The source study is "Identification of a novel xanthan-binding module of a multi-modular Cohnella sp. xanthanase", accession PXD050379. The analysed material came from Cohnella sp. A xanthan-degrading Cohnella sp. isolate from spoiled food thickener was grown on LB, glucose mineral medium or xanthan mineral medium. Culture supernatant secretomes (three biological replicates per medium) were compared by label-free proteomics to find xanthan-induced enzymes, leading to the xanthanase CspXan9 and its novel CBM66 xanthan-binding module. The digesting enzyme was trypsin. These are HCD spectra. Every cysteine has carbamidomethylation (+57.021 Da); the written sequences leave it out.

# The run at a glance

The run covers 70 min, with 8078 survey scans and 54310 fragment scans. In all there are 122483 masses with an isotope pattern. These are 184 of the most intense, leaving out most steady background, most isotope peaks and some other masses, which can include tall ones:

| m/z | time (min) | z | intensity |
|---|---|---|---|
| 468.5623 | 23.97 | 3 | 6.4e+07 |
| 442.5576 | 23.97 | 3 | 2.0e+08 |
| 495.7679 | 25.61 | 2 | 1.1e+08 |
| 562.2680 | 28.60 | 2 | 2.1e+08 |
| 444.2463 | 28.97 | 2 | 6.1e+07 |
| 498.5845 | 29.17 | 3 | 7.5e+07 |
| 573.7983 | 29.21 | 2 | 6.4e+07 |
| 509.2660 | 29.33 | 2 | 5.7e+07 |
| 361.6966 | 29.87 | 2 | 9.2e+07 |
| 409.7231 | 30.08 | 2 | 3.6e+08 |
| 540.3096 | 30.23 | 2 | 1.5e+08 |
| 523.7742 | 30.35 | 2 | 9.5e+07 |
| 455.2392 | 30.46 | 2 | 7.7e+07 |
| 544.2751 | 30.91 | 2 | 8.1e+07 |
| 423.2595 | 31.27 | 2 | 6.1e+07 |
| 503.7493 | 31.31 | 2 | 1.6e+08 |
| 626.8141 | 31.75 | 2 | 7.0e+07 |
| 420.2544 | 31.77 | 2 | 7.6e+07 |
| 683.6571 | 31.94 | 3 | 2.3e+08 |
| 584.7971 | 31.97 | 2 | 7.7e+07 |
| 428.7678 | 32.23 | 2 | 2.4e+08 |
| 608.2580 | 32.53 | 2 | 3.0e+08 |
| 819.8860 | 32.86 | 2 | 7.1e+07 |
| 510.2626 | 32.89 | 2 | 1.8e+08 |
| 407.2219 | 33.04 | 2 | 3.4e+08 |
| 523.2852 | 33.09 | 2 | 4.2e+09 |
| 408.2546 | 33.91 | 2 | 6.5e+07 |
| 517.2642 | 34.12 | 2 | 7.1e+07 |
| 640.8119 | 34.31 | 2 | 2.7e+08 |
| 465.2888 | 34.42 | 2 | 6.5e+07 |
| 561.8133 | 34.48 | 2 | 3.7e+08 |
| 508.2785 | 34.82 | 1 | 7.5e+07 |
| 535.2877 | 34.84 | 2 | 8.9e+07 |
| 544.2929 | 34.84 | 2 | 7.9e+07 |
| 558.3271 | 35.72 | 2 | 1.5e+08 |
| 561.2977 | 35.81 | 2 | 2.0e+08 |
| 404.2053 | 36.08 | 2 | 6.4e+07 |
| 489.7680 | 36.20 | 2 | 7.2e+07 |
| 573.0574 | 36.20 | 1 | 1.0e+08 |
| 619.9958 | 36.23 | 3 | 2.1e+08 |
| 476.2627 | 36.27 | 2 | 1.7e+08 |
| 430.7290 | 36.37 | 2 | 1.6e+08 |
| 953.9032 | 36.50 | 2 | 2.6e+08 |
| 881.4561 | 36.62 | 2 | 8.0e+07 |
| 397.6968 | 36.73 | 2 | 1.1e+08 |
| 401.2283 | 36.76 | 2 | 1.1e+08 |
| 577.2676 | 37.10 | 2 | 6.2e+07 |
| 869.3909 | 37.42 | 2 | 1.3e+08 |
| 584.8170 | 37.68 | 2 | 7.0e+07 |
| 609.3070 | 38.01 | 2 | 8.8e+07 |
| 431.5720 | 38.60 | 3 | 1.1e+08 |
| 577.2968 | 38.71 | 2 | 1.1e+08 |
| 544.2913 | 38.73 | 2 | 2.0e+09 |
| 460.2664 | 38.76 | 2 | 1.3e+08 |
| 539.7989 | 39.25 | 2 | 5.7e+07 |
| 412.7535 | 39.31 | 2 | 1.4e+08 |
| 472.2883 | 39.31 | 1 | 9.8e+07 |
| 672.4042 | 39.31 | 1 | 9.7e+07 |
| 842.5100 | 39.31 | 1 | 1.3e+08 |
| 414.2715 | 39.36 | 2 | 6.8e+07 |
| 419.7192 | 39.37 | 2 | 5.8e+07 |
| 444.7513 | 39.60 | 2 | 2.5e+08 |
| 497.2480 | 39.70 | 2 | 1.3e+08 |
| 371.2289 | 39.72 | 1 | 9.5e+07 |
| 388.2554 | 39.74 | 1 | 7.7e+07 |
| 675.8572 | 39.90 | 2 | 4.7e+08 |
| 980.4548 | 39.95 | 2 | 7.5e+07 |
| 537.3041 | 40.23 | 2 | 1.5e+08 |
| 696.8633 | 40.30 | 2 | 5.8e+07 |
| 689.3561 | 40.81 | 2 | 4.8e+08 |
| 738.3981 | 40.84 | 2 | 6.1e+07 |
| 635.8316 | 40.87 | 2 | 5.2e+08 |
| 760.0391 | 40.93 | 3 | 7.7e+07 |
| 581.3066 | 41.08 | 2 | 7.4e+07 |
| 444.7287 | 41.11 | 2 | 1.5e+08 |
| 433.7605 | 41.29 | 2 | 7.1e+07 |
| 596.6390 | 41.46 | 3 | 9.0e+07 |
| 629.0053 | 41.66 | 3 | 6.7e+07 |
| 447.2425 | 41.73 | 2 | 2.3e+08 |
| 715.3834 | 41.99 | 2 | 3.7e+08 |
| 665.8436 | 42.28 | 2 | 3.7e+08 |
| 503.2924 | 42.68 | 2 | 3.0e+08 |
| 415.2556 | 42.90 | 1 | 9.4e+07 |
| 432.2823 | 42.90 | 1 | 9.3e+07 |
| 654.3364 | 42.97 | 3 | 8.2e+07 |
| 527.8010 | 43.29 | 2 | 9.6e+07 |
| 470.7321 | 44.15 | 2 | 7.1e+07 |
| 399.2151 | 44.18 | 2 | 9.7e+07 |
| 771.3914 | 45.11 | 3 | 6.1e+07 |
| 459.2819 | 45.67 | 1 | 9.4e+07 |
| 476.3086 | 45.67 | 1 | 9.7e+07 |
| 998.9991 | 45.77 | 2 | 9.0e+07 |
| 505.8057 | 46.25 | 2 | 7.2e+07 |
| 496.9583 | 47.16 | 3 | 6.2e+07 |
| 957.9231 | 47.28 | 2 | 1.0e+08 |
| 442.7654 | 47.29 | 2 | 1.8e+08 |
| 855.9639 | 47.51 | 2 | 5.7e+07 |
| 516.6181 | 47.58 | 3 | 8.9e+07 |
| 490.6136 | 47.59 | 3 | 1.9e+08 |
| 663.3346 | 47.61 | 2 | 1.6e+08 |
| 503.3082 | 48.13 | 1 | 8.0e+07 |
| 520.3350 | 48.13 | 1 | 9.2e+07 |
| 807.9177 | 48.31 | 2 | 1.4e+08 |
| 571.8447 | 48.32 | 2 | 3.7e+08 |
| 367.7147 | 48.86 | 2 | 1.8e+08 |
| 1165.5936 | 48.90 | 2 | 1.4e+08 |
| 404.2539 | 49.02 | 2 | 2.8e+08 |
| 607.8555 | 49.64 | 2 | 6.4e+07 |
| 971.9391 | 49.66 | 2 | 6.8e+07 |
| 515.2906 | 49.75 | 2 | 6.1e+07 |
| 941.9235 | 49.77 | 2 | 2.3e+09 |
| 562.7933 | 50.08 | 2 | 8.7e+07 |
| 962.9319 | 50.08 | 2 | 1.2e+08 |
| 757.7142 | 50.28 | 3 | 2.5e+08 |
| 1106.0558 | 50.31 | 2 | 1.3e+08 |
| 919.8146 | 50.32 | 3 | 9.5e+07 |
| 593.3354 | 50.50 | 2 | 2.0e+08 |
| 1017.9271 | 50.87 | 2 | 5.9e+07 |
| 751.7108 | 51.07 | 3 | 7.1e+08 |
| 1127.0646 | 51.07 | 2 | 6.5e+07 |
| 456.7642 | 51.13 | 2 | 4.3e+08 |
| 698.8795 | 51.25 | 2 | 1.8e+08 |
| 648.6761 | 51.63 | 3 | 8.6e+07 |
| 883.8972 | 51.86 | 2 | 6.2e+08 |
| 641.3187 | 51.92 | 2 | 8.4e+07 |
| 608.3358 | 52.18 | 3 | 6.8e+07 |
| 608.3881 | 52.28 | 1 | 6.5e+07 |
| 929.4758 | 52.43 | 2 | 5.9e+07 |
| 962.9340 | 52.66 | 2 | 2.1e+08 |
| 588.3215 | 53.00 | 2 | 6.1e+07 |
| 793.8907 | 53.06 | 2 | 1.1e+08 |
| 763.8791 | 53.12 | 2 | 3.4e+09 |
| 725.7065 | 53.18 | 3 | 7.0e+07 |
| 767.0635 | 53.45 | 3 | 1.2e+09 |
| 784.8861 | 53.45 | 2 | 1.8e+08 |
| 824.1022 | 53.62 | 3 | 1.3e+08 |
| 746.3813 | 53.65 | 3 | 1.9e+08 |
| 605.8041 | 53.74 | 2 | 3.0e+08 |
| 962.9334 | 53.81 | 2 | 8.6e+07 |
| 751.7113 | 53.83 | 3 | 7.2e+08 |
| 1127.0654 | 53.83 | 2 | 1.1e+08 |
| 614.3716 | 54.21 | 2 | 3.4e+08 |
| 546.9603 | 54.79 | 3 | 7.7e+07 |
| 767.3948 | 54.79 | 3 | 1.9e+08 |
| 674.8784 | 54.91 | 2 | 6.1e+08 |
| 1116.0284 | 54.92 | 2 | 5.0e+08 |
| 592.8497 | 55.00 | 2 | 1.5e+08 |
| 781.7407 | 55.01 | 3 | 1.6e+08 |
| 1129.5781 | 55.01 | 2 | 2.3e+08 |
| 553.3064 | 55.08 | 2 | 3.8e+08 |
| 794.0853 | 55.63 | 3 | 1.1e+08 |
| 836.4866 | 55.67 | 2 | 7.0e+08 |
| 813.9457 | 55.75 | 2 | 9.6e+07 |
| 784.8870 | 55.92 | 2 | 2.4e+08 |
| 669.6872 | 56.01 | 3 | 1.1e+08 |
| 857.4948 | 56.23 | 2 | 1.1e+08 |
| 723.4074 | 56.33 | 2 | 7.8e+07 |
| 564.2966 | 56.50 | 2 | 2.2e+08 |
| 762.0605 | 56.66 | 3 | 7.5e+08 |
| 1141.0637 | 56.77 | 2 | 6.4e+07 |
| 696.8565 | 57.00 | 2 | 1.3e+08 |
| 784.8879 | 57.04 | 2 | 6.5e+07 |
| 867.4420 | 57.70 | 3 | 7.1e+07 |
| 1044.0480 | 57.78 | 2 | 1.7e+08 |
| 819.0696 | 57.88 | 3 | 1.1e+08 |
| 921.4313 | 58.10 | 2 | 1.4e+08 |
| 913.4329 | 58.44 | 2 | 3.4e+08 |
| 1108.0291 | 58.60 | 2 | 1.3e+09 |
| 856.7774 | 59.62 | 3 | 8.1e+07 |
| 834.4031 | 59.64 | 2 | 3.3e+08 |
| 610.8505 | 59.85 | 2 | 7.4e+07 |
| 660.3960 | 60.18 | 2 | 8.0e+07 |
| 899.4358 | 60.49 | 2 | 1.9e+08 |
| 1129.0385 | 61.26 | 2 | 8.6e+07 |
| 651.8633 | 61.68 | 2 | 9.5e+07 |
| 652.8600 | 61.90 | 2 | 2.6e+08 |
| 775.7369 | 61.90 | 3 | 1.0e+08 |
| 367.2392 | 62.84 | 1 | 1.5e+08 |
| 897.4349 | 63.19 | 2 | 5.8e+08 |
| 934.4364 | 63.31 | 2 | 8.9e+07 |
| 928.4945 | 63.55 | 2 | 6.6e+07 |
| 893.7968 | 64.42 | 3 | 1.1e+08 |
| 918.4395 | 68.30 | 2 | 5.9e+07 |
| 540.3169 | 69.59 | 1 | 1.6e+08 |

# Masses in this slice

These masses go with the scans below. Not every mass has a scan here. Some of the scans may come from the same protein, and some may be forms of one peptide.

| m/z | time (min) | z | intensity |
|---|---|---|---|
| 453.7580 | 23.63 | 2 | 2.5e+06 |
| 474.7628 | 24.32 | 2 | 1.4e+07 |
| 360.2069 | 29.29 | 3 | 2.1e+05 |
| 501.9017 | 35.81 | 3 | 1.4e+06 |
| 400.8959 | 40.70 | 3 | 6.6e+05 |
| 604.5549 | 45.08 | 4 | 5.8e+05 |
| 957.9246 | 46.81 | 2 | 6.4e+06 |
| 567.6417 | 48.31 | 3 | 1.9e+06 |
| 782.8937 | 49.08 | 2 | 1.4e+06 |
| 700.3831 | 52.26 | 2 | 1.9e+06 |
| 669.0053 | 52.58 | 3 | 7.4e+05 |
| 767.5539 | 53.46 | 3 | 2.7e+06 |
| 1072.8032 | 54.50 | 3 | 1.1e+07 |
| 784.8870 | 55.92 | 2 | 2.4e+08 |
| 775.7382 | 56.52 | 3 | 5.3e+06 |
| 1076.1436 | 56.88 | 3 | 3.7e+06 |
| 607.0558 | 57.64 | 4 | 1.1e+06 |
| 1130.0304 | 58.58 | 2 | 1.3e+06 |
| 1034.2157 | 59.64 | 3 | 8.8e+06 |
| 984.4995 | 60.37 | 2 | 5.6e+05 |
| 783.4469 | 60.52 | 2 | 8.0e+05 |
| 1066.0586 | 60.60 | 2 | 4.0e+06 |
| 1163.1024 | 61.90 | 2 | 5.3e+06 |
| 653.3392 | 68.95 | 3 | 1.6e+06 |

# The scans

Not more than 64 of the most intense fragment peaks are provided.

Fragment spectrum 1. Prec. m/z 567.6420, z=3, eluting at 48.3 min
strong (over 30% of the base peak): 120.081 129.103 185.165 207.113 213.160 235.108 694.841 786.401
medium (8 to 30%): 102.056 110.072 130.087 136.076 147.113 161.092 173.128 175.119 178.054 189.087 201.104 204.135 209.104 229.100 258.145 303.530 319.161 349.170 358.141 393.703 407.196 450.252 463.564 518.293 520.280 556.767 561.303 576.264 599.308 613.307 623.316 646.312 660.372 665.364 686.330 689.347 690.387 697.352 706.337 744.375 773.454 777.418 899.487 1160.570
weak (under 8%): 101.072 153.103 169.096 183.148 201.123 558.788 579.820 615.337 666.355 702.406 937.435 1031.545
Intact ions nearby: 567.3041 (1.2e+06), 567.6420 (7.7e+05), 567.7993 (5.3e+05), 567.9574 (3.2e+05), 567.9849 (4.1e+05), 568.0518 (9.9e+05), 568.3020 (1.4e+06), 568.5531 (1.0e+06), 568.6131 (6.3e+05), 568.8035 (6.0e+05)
Peaks accounted for: Imm-E at 102.056; y1-H2O at 129.103; y1-NH3 at 130.087; y1 at 147.113; a2 at 185.165; y2 at 204.135; b2 at 213.160; y3 at 319.161; PME internal at 358.141; y12 3+ at 463.564; y5 at 561.303; y11 2+ at 646.312; y6 at 660.372; y12-NH3 2+ at 686.330; y12 2+ at 694.841; y13 2+ at 744.375; y7 at 773.454; y9 at 1031.545; y10 at 1160.570
What it could be:
  VLVPMEEELVNKDGK via the M+1 peak (confidence 0.70)
  VLVPMEEEIVNKDGK via the M+1 peak (confidence 0.30)
From: Transcription termination/antitermination protein NusG (nusG, A0ABT6TBY9, Cohnella hashimotonis)

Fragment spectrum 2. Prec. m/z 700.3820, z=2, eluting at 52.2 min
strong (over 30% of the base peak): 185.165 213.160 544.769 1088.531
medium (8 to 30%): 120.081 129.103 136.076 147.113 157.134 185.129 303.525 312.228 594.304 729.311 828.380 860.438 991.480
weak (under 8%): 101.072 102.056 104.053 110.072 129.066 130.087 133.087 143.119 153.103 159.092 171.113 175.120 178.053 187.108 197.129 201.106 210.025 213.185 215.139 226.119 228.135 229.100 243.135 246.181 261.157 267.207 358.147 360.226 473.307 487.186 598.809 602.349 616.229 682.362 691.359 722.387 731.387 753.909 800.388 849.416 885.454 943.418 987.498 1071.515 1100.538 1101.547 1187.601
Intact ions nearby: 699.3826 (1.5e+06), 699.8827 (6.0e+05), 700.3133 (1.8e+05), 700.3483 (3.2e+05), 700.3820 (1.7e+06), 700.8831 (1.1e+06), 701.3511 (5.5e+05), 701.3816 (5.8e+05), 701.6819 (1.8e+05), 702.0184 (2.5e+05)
Peaks accounted for: Imm-E at 102.056; Imm-M at 104.053; y1-H2O at 129.103; y1-NH3 at 130.087; y1 at 147.113; a2 at 185.165; VP internal at 197.129; PM-CO internal at 201.106; b2 at 213.160; EL-CO internal at 215.139; PM internal at 229.100; EL internal at 243.135; y2 at 261.157; b3 at 312.228; PME internal at 358.147; y3 at 360.226; y4 at 473.307; PMEE internal at 487.186; y9 2+ at 544.769; y10 2+ at 594.304; y5 at 602.349; PMEEE internal at 616.229; PMEEEL internal at 729.311; y7 at 860.438; y8 at 991.480; y9-NH3 at 1071.515; y9 at 1088.531; y10 at 1187.601
What it could be:
  VLVPMEEELVNK (confidence 0.65)
  VLVPMEEEIVNK (confidence 0.30)
From: Transcription termination/antitermination protein NusG (nusG, A0ABT6TBY9, Cohnella hashimotonis)

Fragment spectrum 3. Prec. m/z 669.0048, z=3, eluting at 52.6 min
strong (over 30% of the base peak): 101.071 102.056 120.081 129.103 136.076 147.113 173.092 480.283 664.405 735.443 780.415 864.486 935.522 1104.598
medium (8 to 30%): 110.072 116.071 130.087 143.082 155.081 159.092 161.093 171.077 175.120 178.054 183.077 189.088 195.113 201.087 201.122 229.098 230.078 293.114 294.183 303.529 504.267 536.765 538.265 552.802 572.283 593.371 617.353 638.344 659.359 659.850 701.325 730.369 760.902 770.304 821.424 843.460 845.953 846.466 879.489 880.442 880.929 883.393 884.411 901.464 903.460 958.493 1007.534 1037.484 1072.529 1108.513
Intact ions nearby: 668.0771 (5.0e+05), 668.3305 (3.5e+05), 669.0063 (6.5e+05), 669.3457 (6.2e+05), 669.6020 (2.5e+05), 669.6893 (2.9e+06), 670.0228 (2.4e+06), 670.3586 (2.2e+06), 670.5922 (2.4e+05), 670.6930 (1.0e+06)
Peaks accounted for: a1 at 102.056; Imm-H at 110.072; y1-H2O at 129.103; y1-NH3 at 130.087; Imm-Y at 136.076; y1 at 147.113; a2 at 173.092; b2-H2O at 183.077; b2 at 201.087; y4 at 504.267; y10 2+ at 552.802; y5 at 617.353; b7-H2O at 770.304; y6 at 780.415; y15 2+ at 821.424; y7 at 879.489; b8-H2O at 883.393; y9 at 1007.534; b10-H2O at 1037.484; y10 at 1104.598; b11-H2O at 1108.513
What it could be:
  EAYEASHIPGAVYLDLEK (confidence 0.99)
From: Sulfurtransferase (KB449_30275, A0ABT6TQY0, Cohnella hashimotonis)

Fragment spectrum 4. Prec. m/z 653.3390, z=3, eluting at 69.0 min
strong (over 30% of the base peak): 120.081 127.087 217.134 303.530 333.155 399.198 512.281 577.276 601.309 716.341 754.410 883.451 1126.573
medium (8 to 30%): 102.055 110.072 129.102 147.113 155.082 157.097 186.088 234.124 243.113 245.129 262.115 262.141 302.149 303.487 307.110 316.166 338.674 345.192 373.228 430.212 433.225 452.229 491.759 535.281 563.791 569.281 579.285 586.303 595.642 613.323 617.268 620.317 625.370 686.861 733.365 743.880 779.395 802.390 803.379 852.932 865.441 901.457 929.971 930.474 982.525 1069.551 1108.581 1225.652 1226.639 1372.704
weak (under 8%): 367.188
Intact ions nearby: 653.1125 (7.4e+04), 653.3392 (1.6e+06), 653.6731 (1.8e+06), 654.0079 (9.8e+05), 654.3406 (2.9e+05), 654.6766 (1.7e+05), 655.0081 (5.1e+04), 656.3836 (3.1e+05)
Peaks accounted for: Imm-E at 102.055; Imm-H at 110.072; Imm-F at 120.081; GP-CO internal at 127.087; a2 at 129.102; y1 at 147.113; GP internal at 155.082; b2 at 157.097; AN internal at 186.088; PF-CO internal at 217.134; PF internal at 245.129; y2 at 262.141; GPF internal at 302.149; PFA internal at 316.166; FAN internal at 333.155; y3 at 399.198; y7-H2O 2+ at 433.225; y8 2+ at 491.759; y4 at 512.281; y9 2+ at 535.281; y10 2+ at 563.791; PFANF internal at 577.276; b6 at 586.303; y16 3+ at 601.309; y11 2+ at 613.323; y17 3+ at 620.317; y5 at 625.370; y12 2+ at 686.861; b7-NH3 at 716.341; b7 at 733.365; y13 2+ at 743.880; y6 at 754.410; y14 2+ at 779.395; y15 2+ at 852.932; y7-H2O at 865.441; y7 at 883.451; y16 2+ at 901.457; y17 2+ at 929.971; y17 2+ M+1 at 930.474; y8 at 982.525; y9 at 1069.551; y10 at 1126.573; y11 at 1225.652; y12 at 1372.704
What it could be:
  VGPFANFVGSVEEILHDK (confidence 0.99)
From: Transcription termination/antitermination protein NusG (nusG, A0ABT6TBY9, Cohnella hashimotonis)

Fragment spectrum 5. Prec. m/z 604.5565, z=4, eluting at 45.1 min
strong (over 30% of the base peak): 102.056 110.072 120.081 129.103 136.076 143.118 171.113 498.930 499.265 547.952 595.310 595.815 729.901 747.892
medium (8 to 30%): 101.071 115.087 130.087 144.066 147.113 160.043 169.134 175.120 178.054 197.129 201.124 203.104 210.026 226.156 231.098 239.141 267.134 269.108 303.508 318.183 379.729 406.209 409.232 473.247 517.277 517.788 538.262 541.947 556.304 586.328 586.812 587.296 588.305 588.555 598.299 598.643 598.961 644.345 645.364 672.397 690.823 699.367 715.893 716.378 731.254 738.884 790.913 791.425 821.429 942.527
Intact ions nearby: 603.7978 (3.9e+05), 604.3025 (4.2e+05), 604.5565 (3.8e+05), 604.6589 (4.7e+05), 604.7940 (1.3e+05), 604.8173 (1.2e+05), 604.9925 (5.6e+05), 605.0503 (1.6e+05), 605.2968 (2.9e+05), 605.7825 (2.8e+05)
Peaks accounted for: Imm-E at 102.056; Imm-H at 110.072; Imm-F at 120.081; y1 at 175.120; b2 at 269.108; y6 2+ at 379.729; y4-H2O at 499.265; y4 at 517.277; y8 2+ at 517.788; precursor-CH4SO 4+ at 588.305; precursor-CH4SO 4+ M+1 at 588.555; b12 2+ at 690.823; y12 2+ at 729.901; b6 at 731.254
What it could be:
  HMGM(ox)EEPKPVIDFELKENVR via the M+1 peak (confidence 0.85)
  HM(ox)GMEEPKPVIDFELKENVR via the M+1 peak (confidence 0.05)
From: Transcription termination/antitermination protein NusG (nusG, A0ABT6TBY9, Cohnella hashimotonis)

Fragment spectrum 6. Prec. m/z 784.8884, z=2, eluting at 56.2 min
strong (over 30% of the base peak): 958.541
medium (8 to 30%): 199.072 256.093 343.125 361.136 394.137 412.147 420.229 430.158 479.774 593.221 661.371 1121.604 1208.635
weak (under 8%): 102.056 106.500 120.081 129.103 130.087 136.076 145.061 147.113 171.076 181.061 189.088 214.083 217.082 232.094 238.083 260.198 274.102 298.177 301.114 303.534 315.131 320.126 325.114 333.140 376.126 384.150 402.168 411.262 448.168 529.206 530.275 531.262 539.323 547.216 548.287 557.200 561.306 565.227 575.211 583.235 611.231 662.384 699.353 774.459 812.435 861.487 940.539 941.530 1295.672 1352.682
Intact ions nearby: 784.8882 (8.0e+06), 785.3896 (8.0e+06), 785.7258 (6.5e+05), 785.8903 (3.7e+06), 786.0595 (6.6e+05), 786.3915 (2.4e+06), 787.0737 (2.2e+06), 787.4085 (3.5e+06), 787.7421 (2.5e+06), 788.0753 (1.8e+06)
Peaks accounted for: a1 at 102.056; y1-H2O at 129.103; y1-NH3 at 130.087; Imm-Y at 136.076; SG internal at 145.061; y1 at 147.113; a2 at 189.088; b2-H2O at 199.072; SGS-H2O internal at 214.083; b2 at 217.082; SGS internal at 232.094; b3-H2O at 256.093; y2 at 260.198; b3 at 274.102; PSL internal at 298.177; a4 at 333.140; b4-H2O at 343.125; b4 at 361.136; PSLL internal at 411.262; y3 at 420.229; b5-H2O at 430.158; b5 at 448.168; y8 2+ at 479.774; y4-H2O at 530.275; y4-NH3 at 531.262; PSLLQ internal at 539.323; y4 at 548.287; y9 2+ at 561.306; a6 at 583.235; b6-H2O at 593.221; b6 at 611.231; y5 at 661.371; PSLLQC internal at 699.353; y6 at 774.459; y7 at 861.487; y8-H2O at 940.539; y8 at 958.541; y9 at 1121.604; y10 at 1208.635; y11 at 1295.672; y12 at 1352.682
What it could be:
  (ac)-SSGSSYPSLLQCLK (confidence 0.85)
From: Trypsin (P00761, Sus scrofa), a common contaminant

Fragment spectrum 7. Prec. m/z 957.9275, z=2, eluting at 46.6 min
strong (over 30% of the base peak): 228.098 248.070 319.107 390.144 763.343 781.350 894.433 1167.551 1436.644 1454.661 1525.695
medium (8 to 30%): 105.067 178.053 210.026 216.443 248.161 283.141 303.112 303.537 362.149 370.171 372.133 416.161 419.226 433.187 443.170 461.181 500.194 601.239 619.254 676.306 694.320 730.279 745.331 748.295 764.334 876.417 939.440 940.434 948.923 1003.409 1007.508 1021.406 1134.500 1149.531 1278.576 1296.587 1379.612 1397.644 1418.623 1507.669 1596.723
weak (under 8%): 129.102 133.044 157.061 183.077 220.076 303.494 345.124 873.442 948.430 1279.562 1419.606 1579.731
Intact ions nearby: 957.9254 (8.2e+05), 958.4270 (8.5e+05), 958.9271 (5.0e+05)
Peaks accounted for: y1-H2O at 129.102; Imm-C(cam) at 133.044; a2 at 220.076; b2 at 248.070; y2 at 248.161; CAA internal at 303.112; b3 at 319.107; a4 at 362.149; b4-H2O at 372.133; b4 at 390.144; y4 at 419.226; a5 at 433.187; b5-H2O at 443.170; b5 at 461.181; b6-H2O at 500.194; b7-H2O at 601.239; b7 at 619.254; y6-H2O at 676.306; y6 at 694.320; b8-H2O at 730.279; b8 at 748.295; y14 2+ at 763.343; y7-NH3 at 764.334; y7 at 781.350; y8-H2O at 876.417; y8 at 894.433; precursor-H2O 2+ at 948.923; b10-H2O at 1003.409; y9 at 1007.508; b10 at 1021.406; b11 at 1134.500; y10-H2O at 1149.531; y10 at 1167.551; y11-H2O at 1278.576; y11-NH3 at 1279.562; y11 at 1296.587; y12-H2O at 1379.612; y12 at 1397.644; y13-H2O at 1436.644; y13 at 1454.661; y14-H2O at 1507.669; y14 at 1525.695; y15-NH3 at 1579.731; y15 at 1596.723
What it could be:
  SCAAAGTECLISGW(diox)GNTK (confidence 0.90)
From: Trypsin (P00761, Sus scrofa), a common contaminant

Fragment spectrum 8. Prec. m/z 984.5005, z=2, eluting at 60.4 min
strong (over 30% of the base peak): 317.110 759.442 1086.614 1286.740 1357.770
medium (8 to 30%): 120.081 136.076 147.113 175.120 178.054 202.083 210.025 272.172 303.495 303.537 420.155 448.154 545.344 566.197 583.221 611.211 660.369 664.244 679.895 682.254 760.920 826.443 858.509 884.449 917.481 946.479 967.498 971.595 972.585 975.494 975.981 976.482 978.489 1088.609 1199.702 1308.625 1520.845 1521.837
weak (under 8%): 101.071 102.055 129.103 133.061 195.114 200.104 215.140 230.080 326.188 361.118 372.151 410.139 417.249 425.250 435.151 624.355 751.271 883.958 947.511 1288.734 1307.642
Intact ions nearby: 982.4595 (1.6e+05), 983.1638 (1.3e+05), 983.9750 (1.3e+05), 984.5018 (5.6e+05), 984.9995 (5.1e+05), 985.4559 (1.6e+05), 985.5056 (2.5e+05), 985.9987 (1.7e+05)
Peaks accounted for: Imm-E at 102.055; Imm-Y at 136.076; y1 at 175.120; b2 at 202.083; ND internal at 230.080; b3 at 317.110; NDM internal at 361.118; DMY internal at 410.139; y3 at 417.249; a4 at 420.155; b4 at 448.154; y4 at 545.344; a5 at 583.221; b5 at 611.211; y5 at 660.369; b6-H2O at 664.244; b6 at 682.254; b7-H2O at 751.271; y6 at 759.442; y13 2+ at 760.920; y14 2+ at 826.443; y7 at 858.509; y15 2+ at 883.958; y8 at 971.595; precursor-H2O 2+ at 975.494; precursor-NH3 2+ at 975.981; precursor-NH3 2+ M+1 at 976.482; y9 at 1086.614; y10 at 1199.702; y11 at 1286.740; b12 at 1308.625; y12 at 1357.770; y13 at 1520.845; y13 M+1 at 1521.837
What it could be:
  SNDMYASIDLVVDKLER (confidence 0.99)
From: Ribosome hibernation promoting factor (raiA, A0ABT6TU34, Cohnella hashimotonis)

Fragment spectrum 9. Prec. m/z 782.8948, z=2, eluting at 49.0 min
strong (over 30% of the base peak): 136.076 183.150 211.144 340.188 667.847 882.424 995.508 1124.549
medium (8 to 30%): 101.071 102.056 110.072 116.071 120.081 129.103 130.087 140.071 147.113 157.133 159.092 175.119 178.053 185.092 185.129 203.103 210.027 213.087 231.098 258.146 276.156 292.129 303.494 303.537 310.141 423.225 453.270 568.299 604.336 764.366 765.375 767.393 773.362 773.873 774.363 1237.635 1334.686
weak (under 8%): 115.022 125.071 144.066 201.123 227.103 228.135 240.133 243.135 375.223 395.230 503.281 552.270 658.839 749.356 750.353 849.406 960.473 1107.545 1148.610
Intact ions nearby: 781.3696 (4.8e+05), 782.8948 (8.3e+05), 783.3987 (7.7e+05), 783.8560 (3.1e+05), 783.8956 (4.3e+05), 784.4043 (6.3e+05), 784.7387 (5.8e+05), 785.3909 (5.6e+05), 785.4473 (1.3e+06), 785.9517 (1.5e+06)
Peaks accounted for: Imm-Q at 101.071; a1 at 102.056; y1-H2O at 129.103; y1-NH3 at 130.087; Imm-Y at 136.076; y1 at 147.113; PL-CO internal at 183.150; a2 at 203.103; PL internal at 211.144; b2-H2O at 213.087; QV internal at 228.135; b2 at 231.098; LE internal at 243.135; y2-H2O at 258.146; y2 at 276.156; b3-H2O at 310.141; PLE internal at 340.188; y3 at 375.223; b4-H2O at 423.225; PLEL internal at 453.270; y4 at 503.281; b5-H2O at 552.270; PLELD internal at 568.299; y5 at 604.336; y11-H2O 2+ at 658.839; y11 2+ at 667.847; y6 at 767.393; y7 at 882.424; y8 at 995.508; y9 at 1124.549; y10 at 1237.635; y11 at 1334.686
What it could be:
  ETPLELDYTQVEK (confidence 0.99)
From: Transcription termination/antitermination protein NusG (nusG, A0ABT6TBY9, Cohnella hashimotonis)

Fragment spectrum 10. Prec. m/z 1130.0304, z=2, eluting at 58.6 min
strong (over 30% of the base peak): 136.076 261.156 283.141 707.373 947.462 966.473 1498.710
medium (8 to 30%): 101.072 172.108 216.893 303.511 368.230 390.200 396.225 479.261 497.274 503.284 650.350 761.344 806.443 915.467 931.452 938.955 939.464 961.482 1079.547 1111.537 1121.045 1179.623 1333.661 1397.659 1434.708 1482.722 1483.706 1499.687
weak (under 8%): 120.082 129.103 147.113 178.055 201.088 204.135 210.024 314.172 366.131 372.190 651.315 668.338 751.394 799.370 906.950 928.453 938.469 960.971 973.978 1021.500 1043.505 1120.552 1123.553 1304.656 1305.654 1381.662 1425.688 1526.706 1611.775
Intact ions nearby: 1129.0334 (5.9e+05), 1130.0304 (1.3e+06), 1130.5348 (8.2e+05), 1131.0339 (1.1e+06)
Peaks accounted for: Imm-Q at 101.072; Imm-F at 120.082; y1-H2O at 129.103; Imm-Y at 136.076; y1 at 147.113; y2 at 204.135; y3 at 261.156; PGQ internal at 283.141; b3 at 366.131; y4-H2O at 372.190; y4 at 390.200; PGQI internal at 396.225; PGQIT internal at 497.274; y5 at 503.284; y6 at 650.350; y7 at 707.373; b7 at 761.344; y8 at 806.443; y18-CH4SO 2+ at 915.467; y18-H2O 2+ at 938.469; y18-NH3 2+ at 938.955; y18 2+ at 947.462; y9 at 966.473; y13-CH4SO at 1333.661; y13 at 1397.659; y14-CH4SO at 1434.708; y14 at 1498.710
What it could be:
  (fo)-SSYPGQITGNM(ox)ICVGFLEGGK (confidence 0.80)
From: Trypsin (P00761, Sus scrofa), a common contaminant, if the peptide is right

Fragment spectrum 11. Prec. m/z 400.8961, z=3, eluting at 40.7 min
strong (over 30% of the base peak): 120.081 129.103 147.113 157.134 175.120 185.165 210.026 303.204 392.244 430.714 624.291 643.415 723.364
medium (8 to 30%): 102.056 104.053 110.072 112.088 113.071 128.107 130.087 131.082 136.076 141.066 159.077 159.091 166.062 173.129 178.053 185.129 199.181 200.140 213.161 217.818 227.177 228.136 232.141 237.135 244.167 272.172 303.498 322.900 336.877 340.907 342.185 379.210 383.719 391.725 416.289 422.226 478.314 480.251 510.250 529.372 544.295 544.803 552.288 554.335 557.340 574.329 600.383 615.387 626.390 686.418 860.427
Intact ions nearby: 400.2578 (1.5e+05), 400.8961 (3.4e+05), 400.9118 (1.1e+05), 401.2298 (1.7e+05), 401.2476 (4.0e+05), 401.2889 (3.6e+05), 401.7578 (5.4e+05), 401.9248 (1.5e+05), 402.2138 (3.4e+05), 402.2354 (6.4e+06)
Peaks accounted for: Imm-M at 104.053; Imm-H at 110.072; Imm-R-NH3 at 112.088; Imm-F at 120.081; y1 at 175.120; y2 at 232.141; y3 at 379.210; y7 2+ at 430.714; b4 at 478.314; y8 2+ at 480.251; y4 at 510.250; y9 2+ at 544.295; y5 at 624.291; y6 at 723.364; y7 at 860.427
What it could be:
  LKVHVNMFGR (confidence 0.99)
From: Transcription termination/antitermination protein NusG (nusG, A0ABT6TBY9, Cohnella hashimotonis)

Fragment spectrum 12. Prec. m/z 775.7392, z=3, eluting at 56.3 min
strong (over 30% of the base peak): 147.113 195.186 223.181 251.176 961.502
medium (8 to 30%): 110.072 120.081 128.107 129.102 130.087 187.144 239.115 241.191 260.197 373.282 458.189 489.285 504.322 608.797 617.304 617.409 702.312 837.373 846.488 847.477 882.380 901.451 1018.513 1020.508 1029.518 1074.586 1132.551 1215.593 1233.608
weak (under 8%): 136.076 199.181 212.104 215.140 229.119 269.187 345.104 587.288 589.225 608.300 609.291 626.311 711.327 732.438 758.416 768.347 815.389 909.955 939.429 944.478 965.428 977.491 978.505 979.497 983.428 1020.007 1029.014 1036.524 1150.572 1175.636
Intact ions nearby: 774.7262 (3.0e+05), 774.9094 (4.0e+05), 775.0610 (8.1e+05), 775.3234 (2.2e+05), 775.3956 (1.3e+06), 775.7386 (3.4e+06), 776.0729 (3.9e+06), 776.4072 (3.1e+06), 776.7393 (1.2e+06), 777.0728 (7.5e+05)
Peaks accounted for: Imm-H at 110.072; Imm-F at 120.081; a1 at 128.107; y1-H2O at 129.102; y1-NH3 at 130.087; y1 at 147.113; y3 2+ at 187.144; PN internal at 212.104; IT internal at 215.140; LD internal at 229.119; TH internal at 239.115; a2 at 241.191; b2-H2O at 251.176; y2 at 260.197; b2 at 269.187; DND internal at 345.104; y3 at 373.282; LDND internal at 458.189; b4-H2O at 489.285; y4 at 504.322; b11-H2O 2+ at 617.304; y5 at 617.409; b11 2+ at 626.311; y6 at 732.438; y7 at 846.488; y16-NH3 2+ at 901.451; y16 2+ at 909.955; y8-NH3 at 944.478; y8 at 961.502; b8 at 979.497; b9-H2O at 1018.513; y18-H2O 2+ at 1020.007; y18-NH3 2+ at 1020.508; y18 2+ at 1029.014; y18 2+ M+1 at 1029.518; b9 at 1036.524; y9 at 1074.586; b10-H2O at 1132.551; b10 at 1150.572; y10 at 1175.636; b11-H2O at 1233.608
What it could be:
  (ac)-IITHPNFNGNTLDNDIMLIK (confidence 0.70)
From: Trypsin (P00761, Sus scrofa), a common contaminant, if the peptide is right

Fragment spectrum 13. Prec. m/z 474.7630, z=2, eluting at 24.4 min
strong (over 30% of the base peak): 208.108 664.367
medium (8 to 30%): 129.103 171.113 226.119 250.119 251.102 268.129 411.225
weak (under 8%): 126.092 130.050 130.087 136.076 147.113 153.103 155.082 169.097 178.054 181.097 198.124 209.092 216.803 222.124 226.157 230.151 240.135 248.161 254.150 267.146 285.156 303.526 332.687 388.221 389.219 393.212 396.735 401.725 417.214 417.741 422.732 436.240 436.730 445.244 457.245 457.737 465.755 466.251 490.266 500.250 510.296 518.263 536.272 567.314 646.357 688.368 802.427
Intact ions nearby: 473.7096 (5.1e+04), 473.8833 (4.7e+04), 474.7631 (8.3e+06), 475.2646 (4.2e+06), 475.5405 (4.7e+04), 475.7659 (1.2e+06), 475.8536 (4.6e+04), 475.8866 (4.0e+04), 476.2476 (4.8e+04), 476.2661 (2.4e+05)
Peaks accounted for: y1-H2O at 129.103; y1-NH3 at 130.087; Imm-Y at 136.076; y1 at 147.113; PG internal at 155.082; KP internal at 226.157; y2-H2O at 230.151; y2 at 248.161; PGV internal at 254.150; b2-H2O at 267.146; b2-NH3 at 268.129; b2 at 285.156; y6 2+ at 332.687; y7-NH3 2+ at 388.221; y3-H2O at 393.212; y7 2+ at 396.735; y3 at 411.225; PGVY internal at 417.214; precursor-H2O 2+ at 465.755; precursor-NH3 2+ at 466.251; y4 at 510.296; PGVYT internal at 518.263; y5 at 567.314; y6-H2O at 646.357; y6 at 664.367
What it could be:
  (ac)-NKPGVYTK (confidence 0.90)
From: Trypsin (P00761, Sus scrofa), a common contaminant

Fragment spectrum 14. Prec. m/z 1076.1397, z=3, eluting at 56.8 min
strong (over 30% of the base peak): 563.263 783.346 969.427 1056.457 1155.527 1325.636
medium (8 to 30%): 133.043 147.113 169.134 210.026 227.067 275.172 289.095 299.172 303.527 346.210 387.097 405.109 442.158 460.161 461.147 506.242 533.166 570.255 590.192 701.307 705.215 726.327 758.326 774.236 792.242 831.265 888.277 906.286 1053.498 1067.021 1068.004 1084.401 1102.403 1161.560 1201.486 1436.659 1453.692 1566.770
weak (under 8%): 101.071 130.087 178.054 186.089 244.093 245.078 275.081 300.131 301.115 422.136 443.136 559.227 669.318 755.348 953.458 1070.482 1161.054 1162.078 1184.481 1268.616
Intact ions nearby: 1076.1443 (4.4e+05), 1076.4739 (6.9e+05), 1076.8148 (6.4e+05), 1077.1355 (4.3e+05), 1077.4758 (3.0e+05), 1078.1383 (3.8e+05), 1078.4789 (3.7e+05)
Peaks accounted for: Imm-Q at 101.071; y1-NH3 at 130.087; Imm-C(cam) at 133.043; y1 at 147.113; QG internal at 186.089; b2-H2O at 227.067; b2 at 245.078; CN internal at 275.081; y2 at 275.172; CQ internal at 289.095; GQL internal at 299.172; NGQ internal at 300.131; QGD internal at 301.115; y3 at 346.210; b3-H2O at 387.097; b3 at 405.109; CNGQ internal at 460.161; CQGD internal at 461.147; y4 at 506.242; b4 at 533.166; y5 at 563.263; b5 at 590.192; b6 at 705.215; y6 at 726.327; b7-H2O at 774.236; y7 at 783.346; b7 at 792.242; b8-H2O at 831.265; b9-H2O at 888.277; b9 at 906.286; y8 at 969.427; y9 at 1056.457; b11-H2O at 1084.401; b11 at 1102.403; y10 at 1155.527; y21 2+ at 1161.054; y21 2+ M+1 at 1161.560; b12 at 1201.486; y11 at 1268.616; y12 at 1325.636; y13-NH3 at 1436.659; y13 at 1453.692; y14 at 1566.770
What it could be:
  (ac)-DSCQGDSGGPVVCNGQLQGIVSWGYGCAQK (confidence 0.85)
From: Trypsin (P00761, Sus scrofa), a common contaminant

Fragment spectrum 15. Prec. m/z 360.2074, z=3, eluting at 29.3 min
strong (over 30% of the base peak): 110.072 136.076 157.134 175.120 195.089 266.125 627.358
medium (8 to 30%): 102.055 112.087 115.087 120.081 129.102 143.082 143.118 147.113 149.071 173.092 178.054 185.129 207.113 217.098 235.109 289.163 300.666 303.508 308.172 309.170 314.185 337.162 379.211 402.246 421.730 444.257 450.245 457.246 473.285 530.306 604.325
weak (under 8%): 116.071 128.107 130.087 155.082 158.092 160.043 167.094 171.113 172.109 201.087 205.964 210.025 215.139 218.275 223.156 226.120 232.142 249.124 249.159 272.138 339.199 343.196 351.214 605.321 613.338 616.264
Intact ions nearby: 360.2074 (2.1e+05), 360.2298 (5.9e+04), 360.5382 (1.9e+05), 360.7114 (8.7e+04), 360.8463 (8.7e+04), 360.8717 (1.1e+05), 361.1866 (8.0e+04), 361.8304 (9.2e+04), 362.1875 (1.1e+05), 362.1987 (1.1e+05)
Peaks accounted for: Imm-H at 110.072; Imm-R-NH3 at 112.087; a2 at 115.087; b2 at 143.082; y1-NH3 at 158.092; a3 at 172.109; y1 at 175.120; PGA internal at 226.120; AGH internal at 266.125; y2-NH3 at 272.138; y2 at 289.163; GHI internal at 308.172; a4 at 309.170; y6 2+ at 314.185; b4 at 337.162; AGHI internal at 379.211; y3 at 402.246; b5 at 450.245; y4 at 473.285; y5 at 530.306; b7 at 604.325; y6 at 627.358
What it could be:
  AAGHIPGAINR via the M+2 peak (confidence 0.99)
From: Sulfurtransferase (KB449_30275, A0ABT6TQY0, Cohnella hashimotonis)

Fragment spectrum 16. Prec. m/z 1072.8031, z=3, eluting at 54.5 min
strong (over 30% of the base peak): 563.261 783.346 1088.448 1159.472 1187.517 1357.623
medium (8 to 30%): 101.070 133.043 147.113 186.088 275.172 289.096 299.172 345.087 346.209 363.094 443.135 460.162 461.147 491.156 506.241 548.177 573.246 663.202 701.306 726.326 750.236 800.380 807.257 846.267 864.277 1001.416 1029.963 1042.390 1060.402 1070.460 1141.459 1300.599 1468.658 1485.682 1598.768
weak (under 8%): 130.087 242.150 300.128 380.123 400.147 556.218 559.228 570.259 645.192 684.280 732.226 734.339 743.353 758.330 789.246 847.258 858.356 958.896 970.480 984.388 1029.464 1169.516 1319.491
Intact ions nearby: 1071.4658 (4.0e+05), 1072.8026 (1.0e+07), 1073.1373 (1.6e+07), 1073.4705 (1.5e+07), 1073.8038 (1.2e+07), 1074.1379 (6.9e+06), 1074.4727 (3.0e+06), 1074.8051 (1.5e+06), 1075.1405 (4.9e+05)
Relative to scan 14, the neutral mass is about 10.01 Da lighter. The peaks in common include scan 14's y1, y2, y3, y4, y5, y6 and y7.
Peaks accounted for: Imm-Q at 101.070; y1-NH3 at 130.087; Imm-C(cam) at 133.043; y1 at 147.113; QG internal at 186.088; QL internal at 242.150; y2 at 275.172; CQ internal at 289.096; GQL internal at 299.172; NGQ internal at 300.128; b3-H2O at 345.087; y3 at 346.209; b3 at 363.094; CNGQ internal at 460.162; CQGD internal at 461.147; b4 at 491.156; y4 at 506.241; b5 at 548.177; y5 at 563.261; b6-H2O at 645.192; b6 at 663.202; y6 at 726.326; b7-H2O at 732.226; y13-H2O 2+ at 734.339; b7 at 750.236; y7 at 783.346; b8-H2O at 789.246; b8 at 807.257; b9-H2O at 846.267; b9-NH3 at 847.258; b9 at 864.277; y8-NH3 at 984.388; y8 at 1001.416; y18 2+ at 1029.464; y18 2+ M+1 at 1029.963; b11-H2O at 1042.390; b11 at 1060.402; y9 at 1088.448; b12-H2O at 1141.459; b12 at 1159.472; y10-H2O at 1169.516; y10 at 1187.517; y11 at 1300.599; b13 at 1319.491; y12 at 1357.623; y13-NH3 at 1468.658; y13 at 1485.682; y14 at 1598.768
What it could be:
  DSCQGDSGGPVVCNGQLQGIVSW(diox)GYGCAQK (confidence 0.90)
From: Trypsin (P00761, Sus scrofa), a common contaminant

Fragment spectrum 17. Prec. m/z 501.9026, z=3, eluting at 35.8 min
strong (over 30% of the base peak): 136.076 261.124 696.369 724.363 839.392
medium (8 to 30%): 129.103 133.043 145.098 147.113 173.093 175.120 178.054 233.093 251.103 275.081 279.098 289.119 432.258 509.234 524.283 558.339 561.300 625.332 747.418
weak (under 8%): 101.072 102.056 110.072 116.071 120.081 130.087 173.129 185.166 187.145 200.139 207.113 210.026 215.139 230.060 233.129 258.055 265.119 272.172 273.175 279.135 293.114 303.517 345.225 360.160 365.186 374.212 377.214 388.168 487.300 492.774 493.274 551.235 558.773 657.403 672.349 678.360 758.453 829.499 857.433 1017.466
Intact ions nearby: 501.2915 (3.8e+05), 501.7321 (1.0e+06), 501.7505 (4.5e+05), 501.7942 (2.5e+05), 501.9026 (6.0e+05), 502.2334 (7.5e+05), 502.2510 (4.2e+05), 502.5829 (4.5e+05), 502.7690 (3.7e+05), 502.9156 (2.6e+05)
Peaks accounted for: Imm-Q at 101.072; Imm-H at 110.072; y1-H2O at 129.103; y1-NH3 at 130.087; a1 at 133.043; y1 at 147.113; b2-NH3 at 258.055; b2 at 275.081; y3 at 365.186; b3 at 388.168; y9 2+ at 509.234; y10 2+ at 558.773; y6 at 672.349; y8 at 857.433; y9 at 1017.466
What it could be:
  CNIVCGQGHLAM(ox)K (confidence 0.90)
From: Cupredoxin domain-containing protein (KB449_06610, A0ABT6TCS5, Cohnella hashimotonis)

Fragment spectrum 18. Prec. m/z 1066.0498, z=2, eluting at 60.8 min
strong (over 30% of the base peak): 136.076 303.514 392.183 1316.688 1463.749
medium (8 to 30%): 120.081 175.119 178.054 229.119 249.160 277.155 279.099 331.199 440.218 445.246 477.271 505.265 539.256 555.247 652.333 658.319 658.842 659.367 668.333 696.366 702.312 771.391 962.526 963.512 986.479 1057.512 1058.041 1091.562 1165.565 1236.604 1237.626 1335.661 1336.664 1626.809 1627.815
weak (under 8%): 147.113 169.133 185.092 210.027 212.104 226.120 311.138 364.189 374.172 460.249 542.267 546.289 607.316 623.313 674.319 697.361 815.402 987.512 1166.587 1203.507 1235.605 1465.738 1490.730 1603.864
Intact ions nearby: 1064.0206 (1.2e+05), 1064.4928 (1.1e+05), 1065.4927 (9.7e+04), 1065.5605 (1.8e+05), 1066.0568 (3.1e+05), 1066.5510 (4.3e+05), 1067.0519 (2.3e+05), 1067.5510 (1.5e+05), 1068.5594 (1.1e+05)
Peaks accounted for: Imm-F at 120.081; Imm-Y at 136.076; y1 at 147.113; PS internal at 185.092; NP internal at 212.104; PQ internal at 226.120; b2 at 229.119; YL-CO internal at 249.160; YL internal at 277.155; DY internal at 279.099; YF internal at 311.138; y3 at 331.199; a3 at 364.189; b3-H2O at 374.172; b3 at 392.183; YLY internal at 440.218; y4 at 445.246; a4 at 477.271; b4 at 505.265; y5 at 546.289; DYLY internal at 555.247; PQEGFV internal at 658.319; y12 2+ at 658.842; y6 at 659.367; b5 at 668.333; b6 at 815.402; y9 at 962.526; precursor-NH3 2+ at 1057.512; y10 at 1091.562; y12 at 1316.688; y13 at 1463.749; y14 at 1626.809; y14 M+1 at 1627.815
What it could be:
  IDYLYFPQEGFVITNPSK (confidence 0.99)
From: Fe-S cluster assembly iron-binding protein IscA (DFP98_106178, A0A3D9KDZ5, Cohnella phaseoli)

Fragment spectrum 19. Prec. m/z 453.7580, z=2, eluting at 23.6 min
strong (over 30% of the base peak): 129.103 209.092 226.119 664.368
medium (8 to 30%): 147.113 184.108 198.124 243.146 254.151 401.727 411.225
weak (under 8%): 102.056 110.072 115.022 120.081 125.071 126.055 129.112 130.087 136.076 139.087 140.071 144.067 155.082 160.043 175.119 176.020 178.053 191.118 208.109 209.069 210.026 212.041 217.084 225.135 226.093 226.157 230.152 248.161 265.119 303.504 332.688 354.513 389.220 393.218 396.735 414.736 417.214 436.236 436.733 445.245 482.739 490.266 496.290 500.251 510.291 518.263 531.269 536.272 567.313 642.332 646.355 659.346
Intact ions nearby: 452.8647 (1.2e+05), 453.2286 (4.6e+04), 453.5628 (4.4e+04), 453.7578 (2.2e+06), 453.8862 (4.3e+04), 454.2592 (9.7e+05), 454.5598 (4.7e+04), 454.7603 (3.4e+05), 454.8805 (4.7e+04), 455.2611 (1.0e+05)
Relative to scan 13, the neutral mass is about 42.01 Da lighter. The peaks in common include scan 13's y1, y2, y3, y4, y5, y6, y6 2+ and y7 2+. Moved by the same mass: that scan's b2 to 243.146.
Peaks accounted for: y1-H2O at 129.103; y1-NH3 at 130.087; Imm-Y at 136.076; y1 at 147.113; PG internal at 155.082; b2-H2O at 225.135; b2-NH3 at 226.119; KP internal at 226.157; y2-H2O at 230.152; b2 at 243.146; y2 at 248.161; PGV internal at 254.151; YT internal at 265.119; y6 2+ at 332.688; y3-H2O at 393.218; y7 2+ at 396.735; y3 at 411.225; PGVY internal at 417.214; precursor-NH3 2+ at 445.245; b5 at 496.290; y4 at 510.291; PGVYT internal at 518.263; y5 at 567.313; b6-NH3 at 642.332; y6-H2O at 646.355; y6 at 664.368
What it could be:
  NKPGVYTK (confidence 0.99)
From: Trypsin (P00761, Sus scrofa), a common contaminant

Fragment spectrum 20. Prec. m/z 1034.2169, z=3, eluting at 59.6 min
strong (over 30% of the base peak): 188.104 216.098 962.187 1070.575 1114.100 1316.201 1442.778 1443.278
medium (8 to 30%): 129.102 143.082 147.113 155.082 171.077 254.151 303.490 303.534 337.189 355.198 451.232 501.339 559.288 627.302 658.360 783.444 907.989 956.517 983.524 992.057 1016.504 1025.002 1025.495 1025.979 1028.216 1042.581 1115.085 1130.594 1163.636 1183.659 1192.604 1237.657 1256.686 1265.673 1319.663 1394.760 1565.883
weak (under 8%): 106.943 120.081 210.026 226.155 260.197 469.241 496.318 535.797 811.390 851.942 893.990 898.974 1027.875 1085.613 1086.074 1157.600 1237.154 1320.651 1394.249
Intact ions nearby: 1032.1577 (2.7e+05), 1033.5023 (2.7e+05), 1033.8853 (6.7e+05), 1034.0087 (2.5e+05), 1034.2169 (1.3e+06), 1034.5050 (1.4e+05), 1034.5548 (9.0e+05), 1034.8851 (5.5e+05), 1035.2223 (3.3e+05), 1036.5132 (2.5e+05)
Peaks accounted for: Imm-F at 120.081; y1-H2O at 129.102; y1 at 147.113; PG internal at 155.082; a2 at 188.104; b2 at 216.098; KP internal at 226.155; PGV internal at 254.151; y2 at 260.197; TPGV internal at 355.198; b5-H2O at 451.232; b5 at 469.241; y4 at 501.339; y9 2+ at 535.797; PGVTGF internal at 559.288; y14 2+ at 783.444; y29 3+ at 962.187; precursor-H2O 3+ at 1027.875; precursor-NH3 3+ at 1028.216; y9 at 1070.575; y22 2+ at 1114.100; y23 2+ at 1163.636; y10 at 1183.659; y24 2+ at 1237.154; y24 2+ M+1 at 1237.657; y25-H2O 2+ at 1256.686; y25 2+ at 1265.673; y26 2+ at 1316.201; y28 2+ at 1394.249; y28 2+ M+1 at 1394.760; y29 2+ at 1442.778; y29 2+ M+1 at 1443.278; y14 at 1565.883
What it could be:
  NTPGVTGFVGSTGSGSKPTALLPEEVDQILK via the M+1 peak (confidence 0.90)
From: Transcription termination/antitermination protein NusG (nusG, A0ABT6TBY9, Cohnella hashimotonis)

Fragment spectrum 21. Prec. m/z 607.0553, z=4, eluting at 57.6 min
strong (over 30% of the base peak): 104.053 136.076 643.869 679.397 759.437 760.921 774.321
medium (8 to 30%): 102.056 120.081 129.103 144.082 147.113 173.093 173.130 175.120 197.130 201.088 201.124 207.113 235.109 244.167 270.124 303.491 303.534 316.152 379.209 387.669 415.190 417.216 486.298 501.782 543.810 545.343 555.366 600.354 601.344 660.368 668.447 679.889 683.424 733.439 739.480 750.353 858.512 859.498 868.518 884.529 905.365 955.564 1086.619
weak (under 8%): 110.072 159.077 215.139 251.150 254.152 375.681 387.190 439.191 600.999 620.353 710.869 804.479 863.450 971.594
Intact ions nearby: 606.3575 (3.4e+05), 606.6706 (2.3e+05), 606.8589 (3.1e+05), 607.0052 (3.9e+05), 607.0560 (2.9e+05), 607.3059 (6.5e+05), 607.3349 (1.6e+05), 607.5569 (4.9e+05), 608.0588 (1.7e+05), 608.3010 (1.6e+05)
Against scan 8, the neutral mass is about 457.21 Da heavier. Shared peaks include that scan's y1, y4, y5, y6, y7, y8, y9 and y13 2+. Shifted by that mass: scan 8's b3 to 774.321 (b7 here), b4 to 905.365 (b8 here).
Peaks accounted for: Imm-E at 102.056; Imm-M at 104.053; Imm-Y at 136.076; AS internal at 159.077; a2 at 173.093; SI-CO internal at 173.130; y1 at 175.120; b2 at 201.088; SI internal at 201.124; YA-CO internal at 207.113; YA internal at 235.109; SID internal at 316.152; EEK internal at 387.190; b7 2+ at 387.669; y8 2+ at 486.298; y9 2+ at 543.810; y4 at 545.343; y10 2+ at 600.354; y11 2+ at 643.869; y5 at 660.368; y12 2+ at 679.397; y6 at 759.437; y13 2+ at 760.921; b7 at 774.321; y7 at 858.512; b8 at 905.365; y8 at 971.594; y9 at 1086.619
What it could be:
  AEEKSNDMYASIDLVVDKLER (confidence 0.99)
From: Ribosome hibernation promoting factor (raiA, A0ABT6TU34, Cohnella hashimotonis)

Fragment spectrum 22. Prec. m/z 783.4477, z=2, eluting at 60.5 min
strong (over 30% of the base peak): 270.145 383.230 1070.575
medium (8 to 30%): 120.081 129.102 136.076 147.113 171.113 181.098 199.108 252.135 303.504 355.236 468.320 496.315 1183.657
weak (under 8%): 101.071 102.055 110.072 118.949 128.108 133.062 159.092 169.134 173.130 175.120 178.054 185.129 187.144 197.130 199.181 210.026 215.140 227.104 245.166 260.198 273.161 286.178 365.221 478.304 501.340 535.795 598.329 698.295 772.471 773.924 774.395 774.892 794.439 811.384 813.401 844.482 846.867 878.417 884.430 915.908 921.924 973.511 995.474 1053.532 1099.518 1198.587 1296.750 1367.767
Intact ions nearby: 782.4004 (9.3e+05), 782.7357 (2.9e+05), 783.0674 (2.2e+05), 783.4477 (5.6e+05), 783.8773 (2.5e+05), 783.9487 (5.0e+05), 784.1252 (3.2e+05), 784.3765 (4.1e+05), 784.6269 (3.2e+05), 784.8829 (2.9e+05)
Peaks accounted for: Imm-Q at 101.071; Imm-E at 102.055; y1-H2O at 129.102; y1 at 147.113; a2 at 171.113; b2-H2O at 181.098; AL internal at 185.129; b2 at 199.108; PE internal at 227.104; b3-H2O at 252.135; y2 at 260.198; b3 at 270.145; TAL internal at 286.178; a4 at 355.236; b4-H2O at 365.221; b4 at 383.230; a5 at 468.320; b5-H2O at 478.304; b5 at 496.315; y4 at 501.340; y9 2+ at 535.795; y7 at 844.482; y8 at 973.511; y9 at 1070.575; y10 at 1183.657; y11 at 1296.750; y12 at 1367.767
What it could be:
  PTALLPEEVDQILK (confidence 0.99)
From: Transcription termination/antitermination protein NusG (nusG, A0ABT6TBY9, Cohnella hashimotonis)

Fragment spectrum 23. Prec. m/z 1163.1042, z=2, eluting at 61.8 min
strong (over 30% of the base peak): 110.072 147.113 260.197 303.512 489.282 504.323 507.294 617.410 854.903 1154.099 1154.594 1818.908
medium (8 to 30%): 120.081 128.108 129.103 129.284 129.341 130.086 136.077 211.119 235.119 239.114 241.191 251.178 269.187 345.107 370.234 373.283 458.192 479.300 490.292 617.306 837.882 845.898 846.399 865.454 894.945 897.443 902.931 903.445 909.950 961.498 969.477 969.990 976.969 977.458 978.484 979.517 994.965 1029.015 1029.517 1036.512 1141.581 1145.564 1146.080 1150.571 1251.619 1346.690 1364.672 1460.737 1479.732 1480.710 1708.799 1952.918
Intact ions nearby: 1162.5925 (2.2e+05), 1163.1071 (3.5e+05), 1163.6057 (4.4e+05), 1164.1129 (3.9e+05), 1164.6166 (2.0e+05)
Peaks accounted for: Imm-H at 110.072; Imm-F at 120.081; a1 at 128.108; y1-H2O at 129.103; y1-NH3 at 130.086; y1 at 147.113; TH-CO internal at 211.119; HP internal at 235.119; TH internal at 239.114; a2 at 241.191; b2-H2O at 251.178; y2 at 260.197; b2 at 269.187; DND internal at 345.107; b3 at 370.234; y3 at 373.283; LDND internal at 458.192; a4 at 479.300; b4-H2O at 489.282; y4 at 504.323; b4 at 507.294; b11-H2O 2+ at 617.306; y5 at 617.410; b15-H2O 2+ at 845.898; b15-NH3 2+ at 846.399; b15 2+ at 854.903; b7 at 865.454; b16-NH3 2+ at 902.931; y16 2+ at 909.950; y8 at 961.498; y17-H2O 2+ at 969.477; y17-NH3 2+ at 969.990; b17 2+ at 976.969; y17 2+ at 978.484; b8 at 979.517; y18 2+ at 1029.015; y18 2+ M+1 at 1029.517; b9 at 1036.512; b10 at 1150.571; precursor-H2O 2+ at 1154.099; precursor-NH3 2+ at 1154.594; b11 at 1251.619; y12 at 1346.690; b12 at 1364.672; y13 at 1460.737; b13 at 1479.732; b15 at 1708.799; y16 at 1818.908; b17 at 1952.918
What it could be:
  (ac)-IITHPNFNGNTLDNDIMLIK (confidence 0.35)
From: Trypsin (P00761, Sus scrofa), a common contaminant, if the peptide is right

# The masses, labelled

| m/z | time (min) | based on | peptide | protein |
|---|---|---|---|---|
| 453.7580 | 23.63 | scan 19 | NKPGVYTK | Trypsin (P00761) of Sus scrofa, a contaminant |
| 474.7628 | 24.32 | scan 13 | (ac)-NKPGVYTK | Trypsin (P00761) of Sus scrofa, a contaminant |
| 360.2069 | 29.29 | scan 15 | AAGHIPGAINR via the M+2 peak | Sulfurtransferase (A0ABT6TQY0) |
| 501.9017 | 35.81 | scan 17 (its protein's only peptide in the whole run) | CNIVCGQGHLAM(ox)K | Cupredoxin domain-containing protein (A0ABT6TCS5) (rests on one peptide) |
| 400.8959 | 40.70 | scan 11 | LKVHVNMFGR | nusG |
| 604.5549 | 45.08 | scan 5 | HMGM(ox)EEPKPVIDFELKENVR via the M+1 peak (site uncertain) | nusG |
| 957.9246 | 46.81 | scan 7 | SCAAAGTECLISGW(diox)GNTK | Trypsin (P00761) of Sus scrofa, a contaminant |
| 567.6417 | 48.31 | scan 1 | VLVPMEEELVNKDGK via the M+1 peak (I or L uncertain) | nusG |
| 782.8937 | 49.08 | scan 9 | ETPLELDYTQVEK | nusG |
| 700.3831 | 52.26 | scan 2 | VLVPMEEELVNK (I or L uncertain) | nusG |
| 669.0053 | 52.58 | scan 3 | EAYEASHIPGAVYLDLEK | Sulfurtransferase (A0ABT6TQY0) |
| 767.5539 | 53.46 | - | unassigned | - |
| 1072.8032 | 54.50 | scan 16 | DSCQGDSGGPVVCNGQLQGIVSW(diox)GYGCAQK | Trypsin (P00761) of Sus scrofa, a contaminant |
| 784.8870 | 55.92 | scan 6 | (ac)-SSGSSYPSLLQCLK | Trypsin (P00761) of Sus scrofa, a contaminant |
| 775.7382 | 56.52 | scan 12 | (ac)-IITHPNFNGNTLDNDIMLIK (uncertain) | Trypsin (P00761) of Sus scrofa, a contaminant, if the peptide is right |
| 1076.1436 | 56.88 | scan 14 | (ac)-DSCQGDSGGPVVCNGQLQGIVSWGYGCAQK | Trypsin (P00761) of Sus scrofa, a contaminant |
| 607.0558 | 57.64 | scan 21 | AEEKSNDMYASIDLVVDKLER | raiA |
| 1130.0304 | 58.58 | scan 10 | (fo)-SSYPGQITGNM(ox)ICVGFLEGGK (uncertain) | Trypsin (P00761) of Sus scrofa, a contaminant, if the peptide is right |
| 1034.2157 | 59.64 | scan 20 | NTPGVTGFVGSTGSGSKPTALLPEEVDQILK via the M+1 peak | nusG |
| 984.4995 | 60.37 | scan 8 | SNDMYASIDLVVDKLER | raiA |
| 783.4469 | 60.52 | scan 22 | PTALLPEEVDQILK | nusG |
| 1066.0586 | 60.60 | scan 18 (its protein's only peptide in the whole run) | IDYLYFPQEGFVITNPSK | Fe-S cluster assembly iron-binding protein IscA (A0A3D9KDZ5) (rests on one peptide) |
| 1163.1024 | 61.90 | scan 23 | (ac)-IITHPNFNGNTLDNDIMLIK (only a guess) | Trypsin (P00761) of Sus scrofa, a contaminant, if the peptide is right |
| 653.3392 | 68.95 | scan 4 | VGPFANFVGSVEEILHDK | nusG |

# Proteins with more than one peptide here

- Scans 1, 2, 4, 5, 9, 11, 20 and 22: 8 peptides of Transcription termination/antitermination protein NusG (nusG, A0ABT6TBY9, Cohnella hashimotonis). These scans cover residues 38-52, 81-131, 134-151 and 154-176 of its 177 residues.
- Scans 3 and 15: 2 peptides of Sulfurtransferase (KB449_30275, A0ABT6TQY0, Cohnella hashimotonis). These scans cover residues 38-55 and 193-203 of its 288 residues.
- Scans 6, 7, 13, 14, 16 and 19: 4 peptides of Trypsin (P00761, Sus scrofa), a common contaminant. These scans cover residues 116-147 and 179-216 of its 231 residues. Scans 10, 12 and 23 may belong here too.
- Scans 8 and 21: 2 peptides of Ribosome hibernation promoting factor (raiA, A0ABT6TU34, Cohnella hashimotonis). These scans cover residues 65-85 of its 186 residues.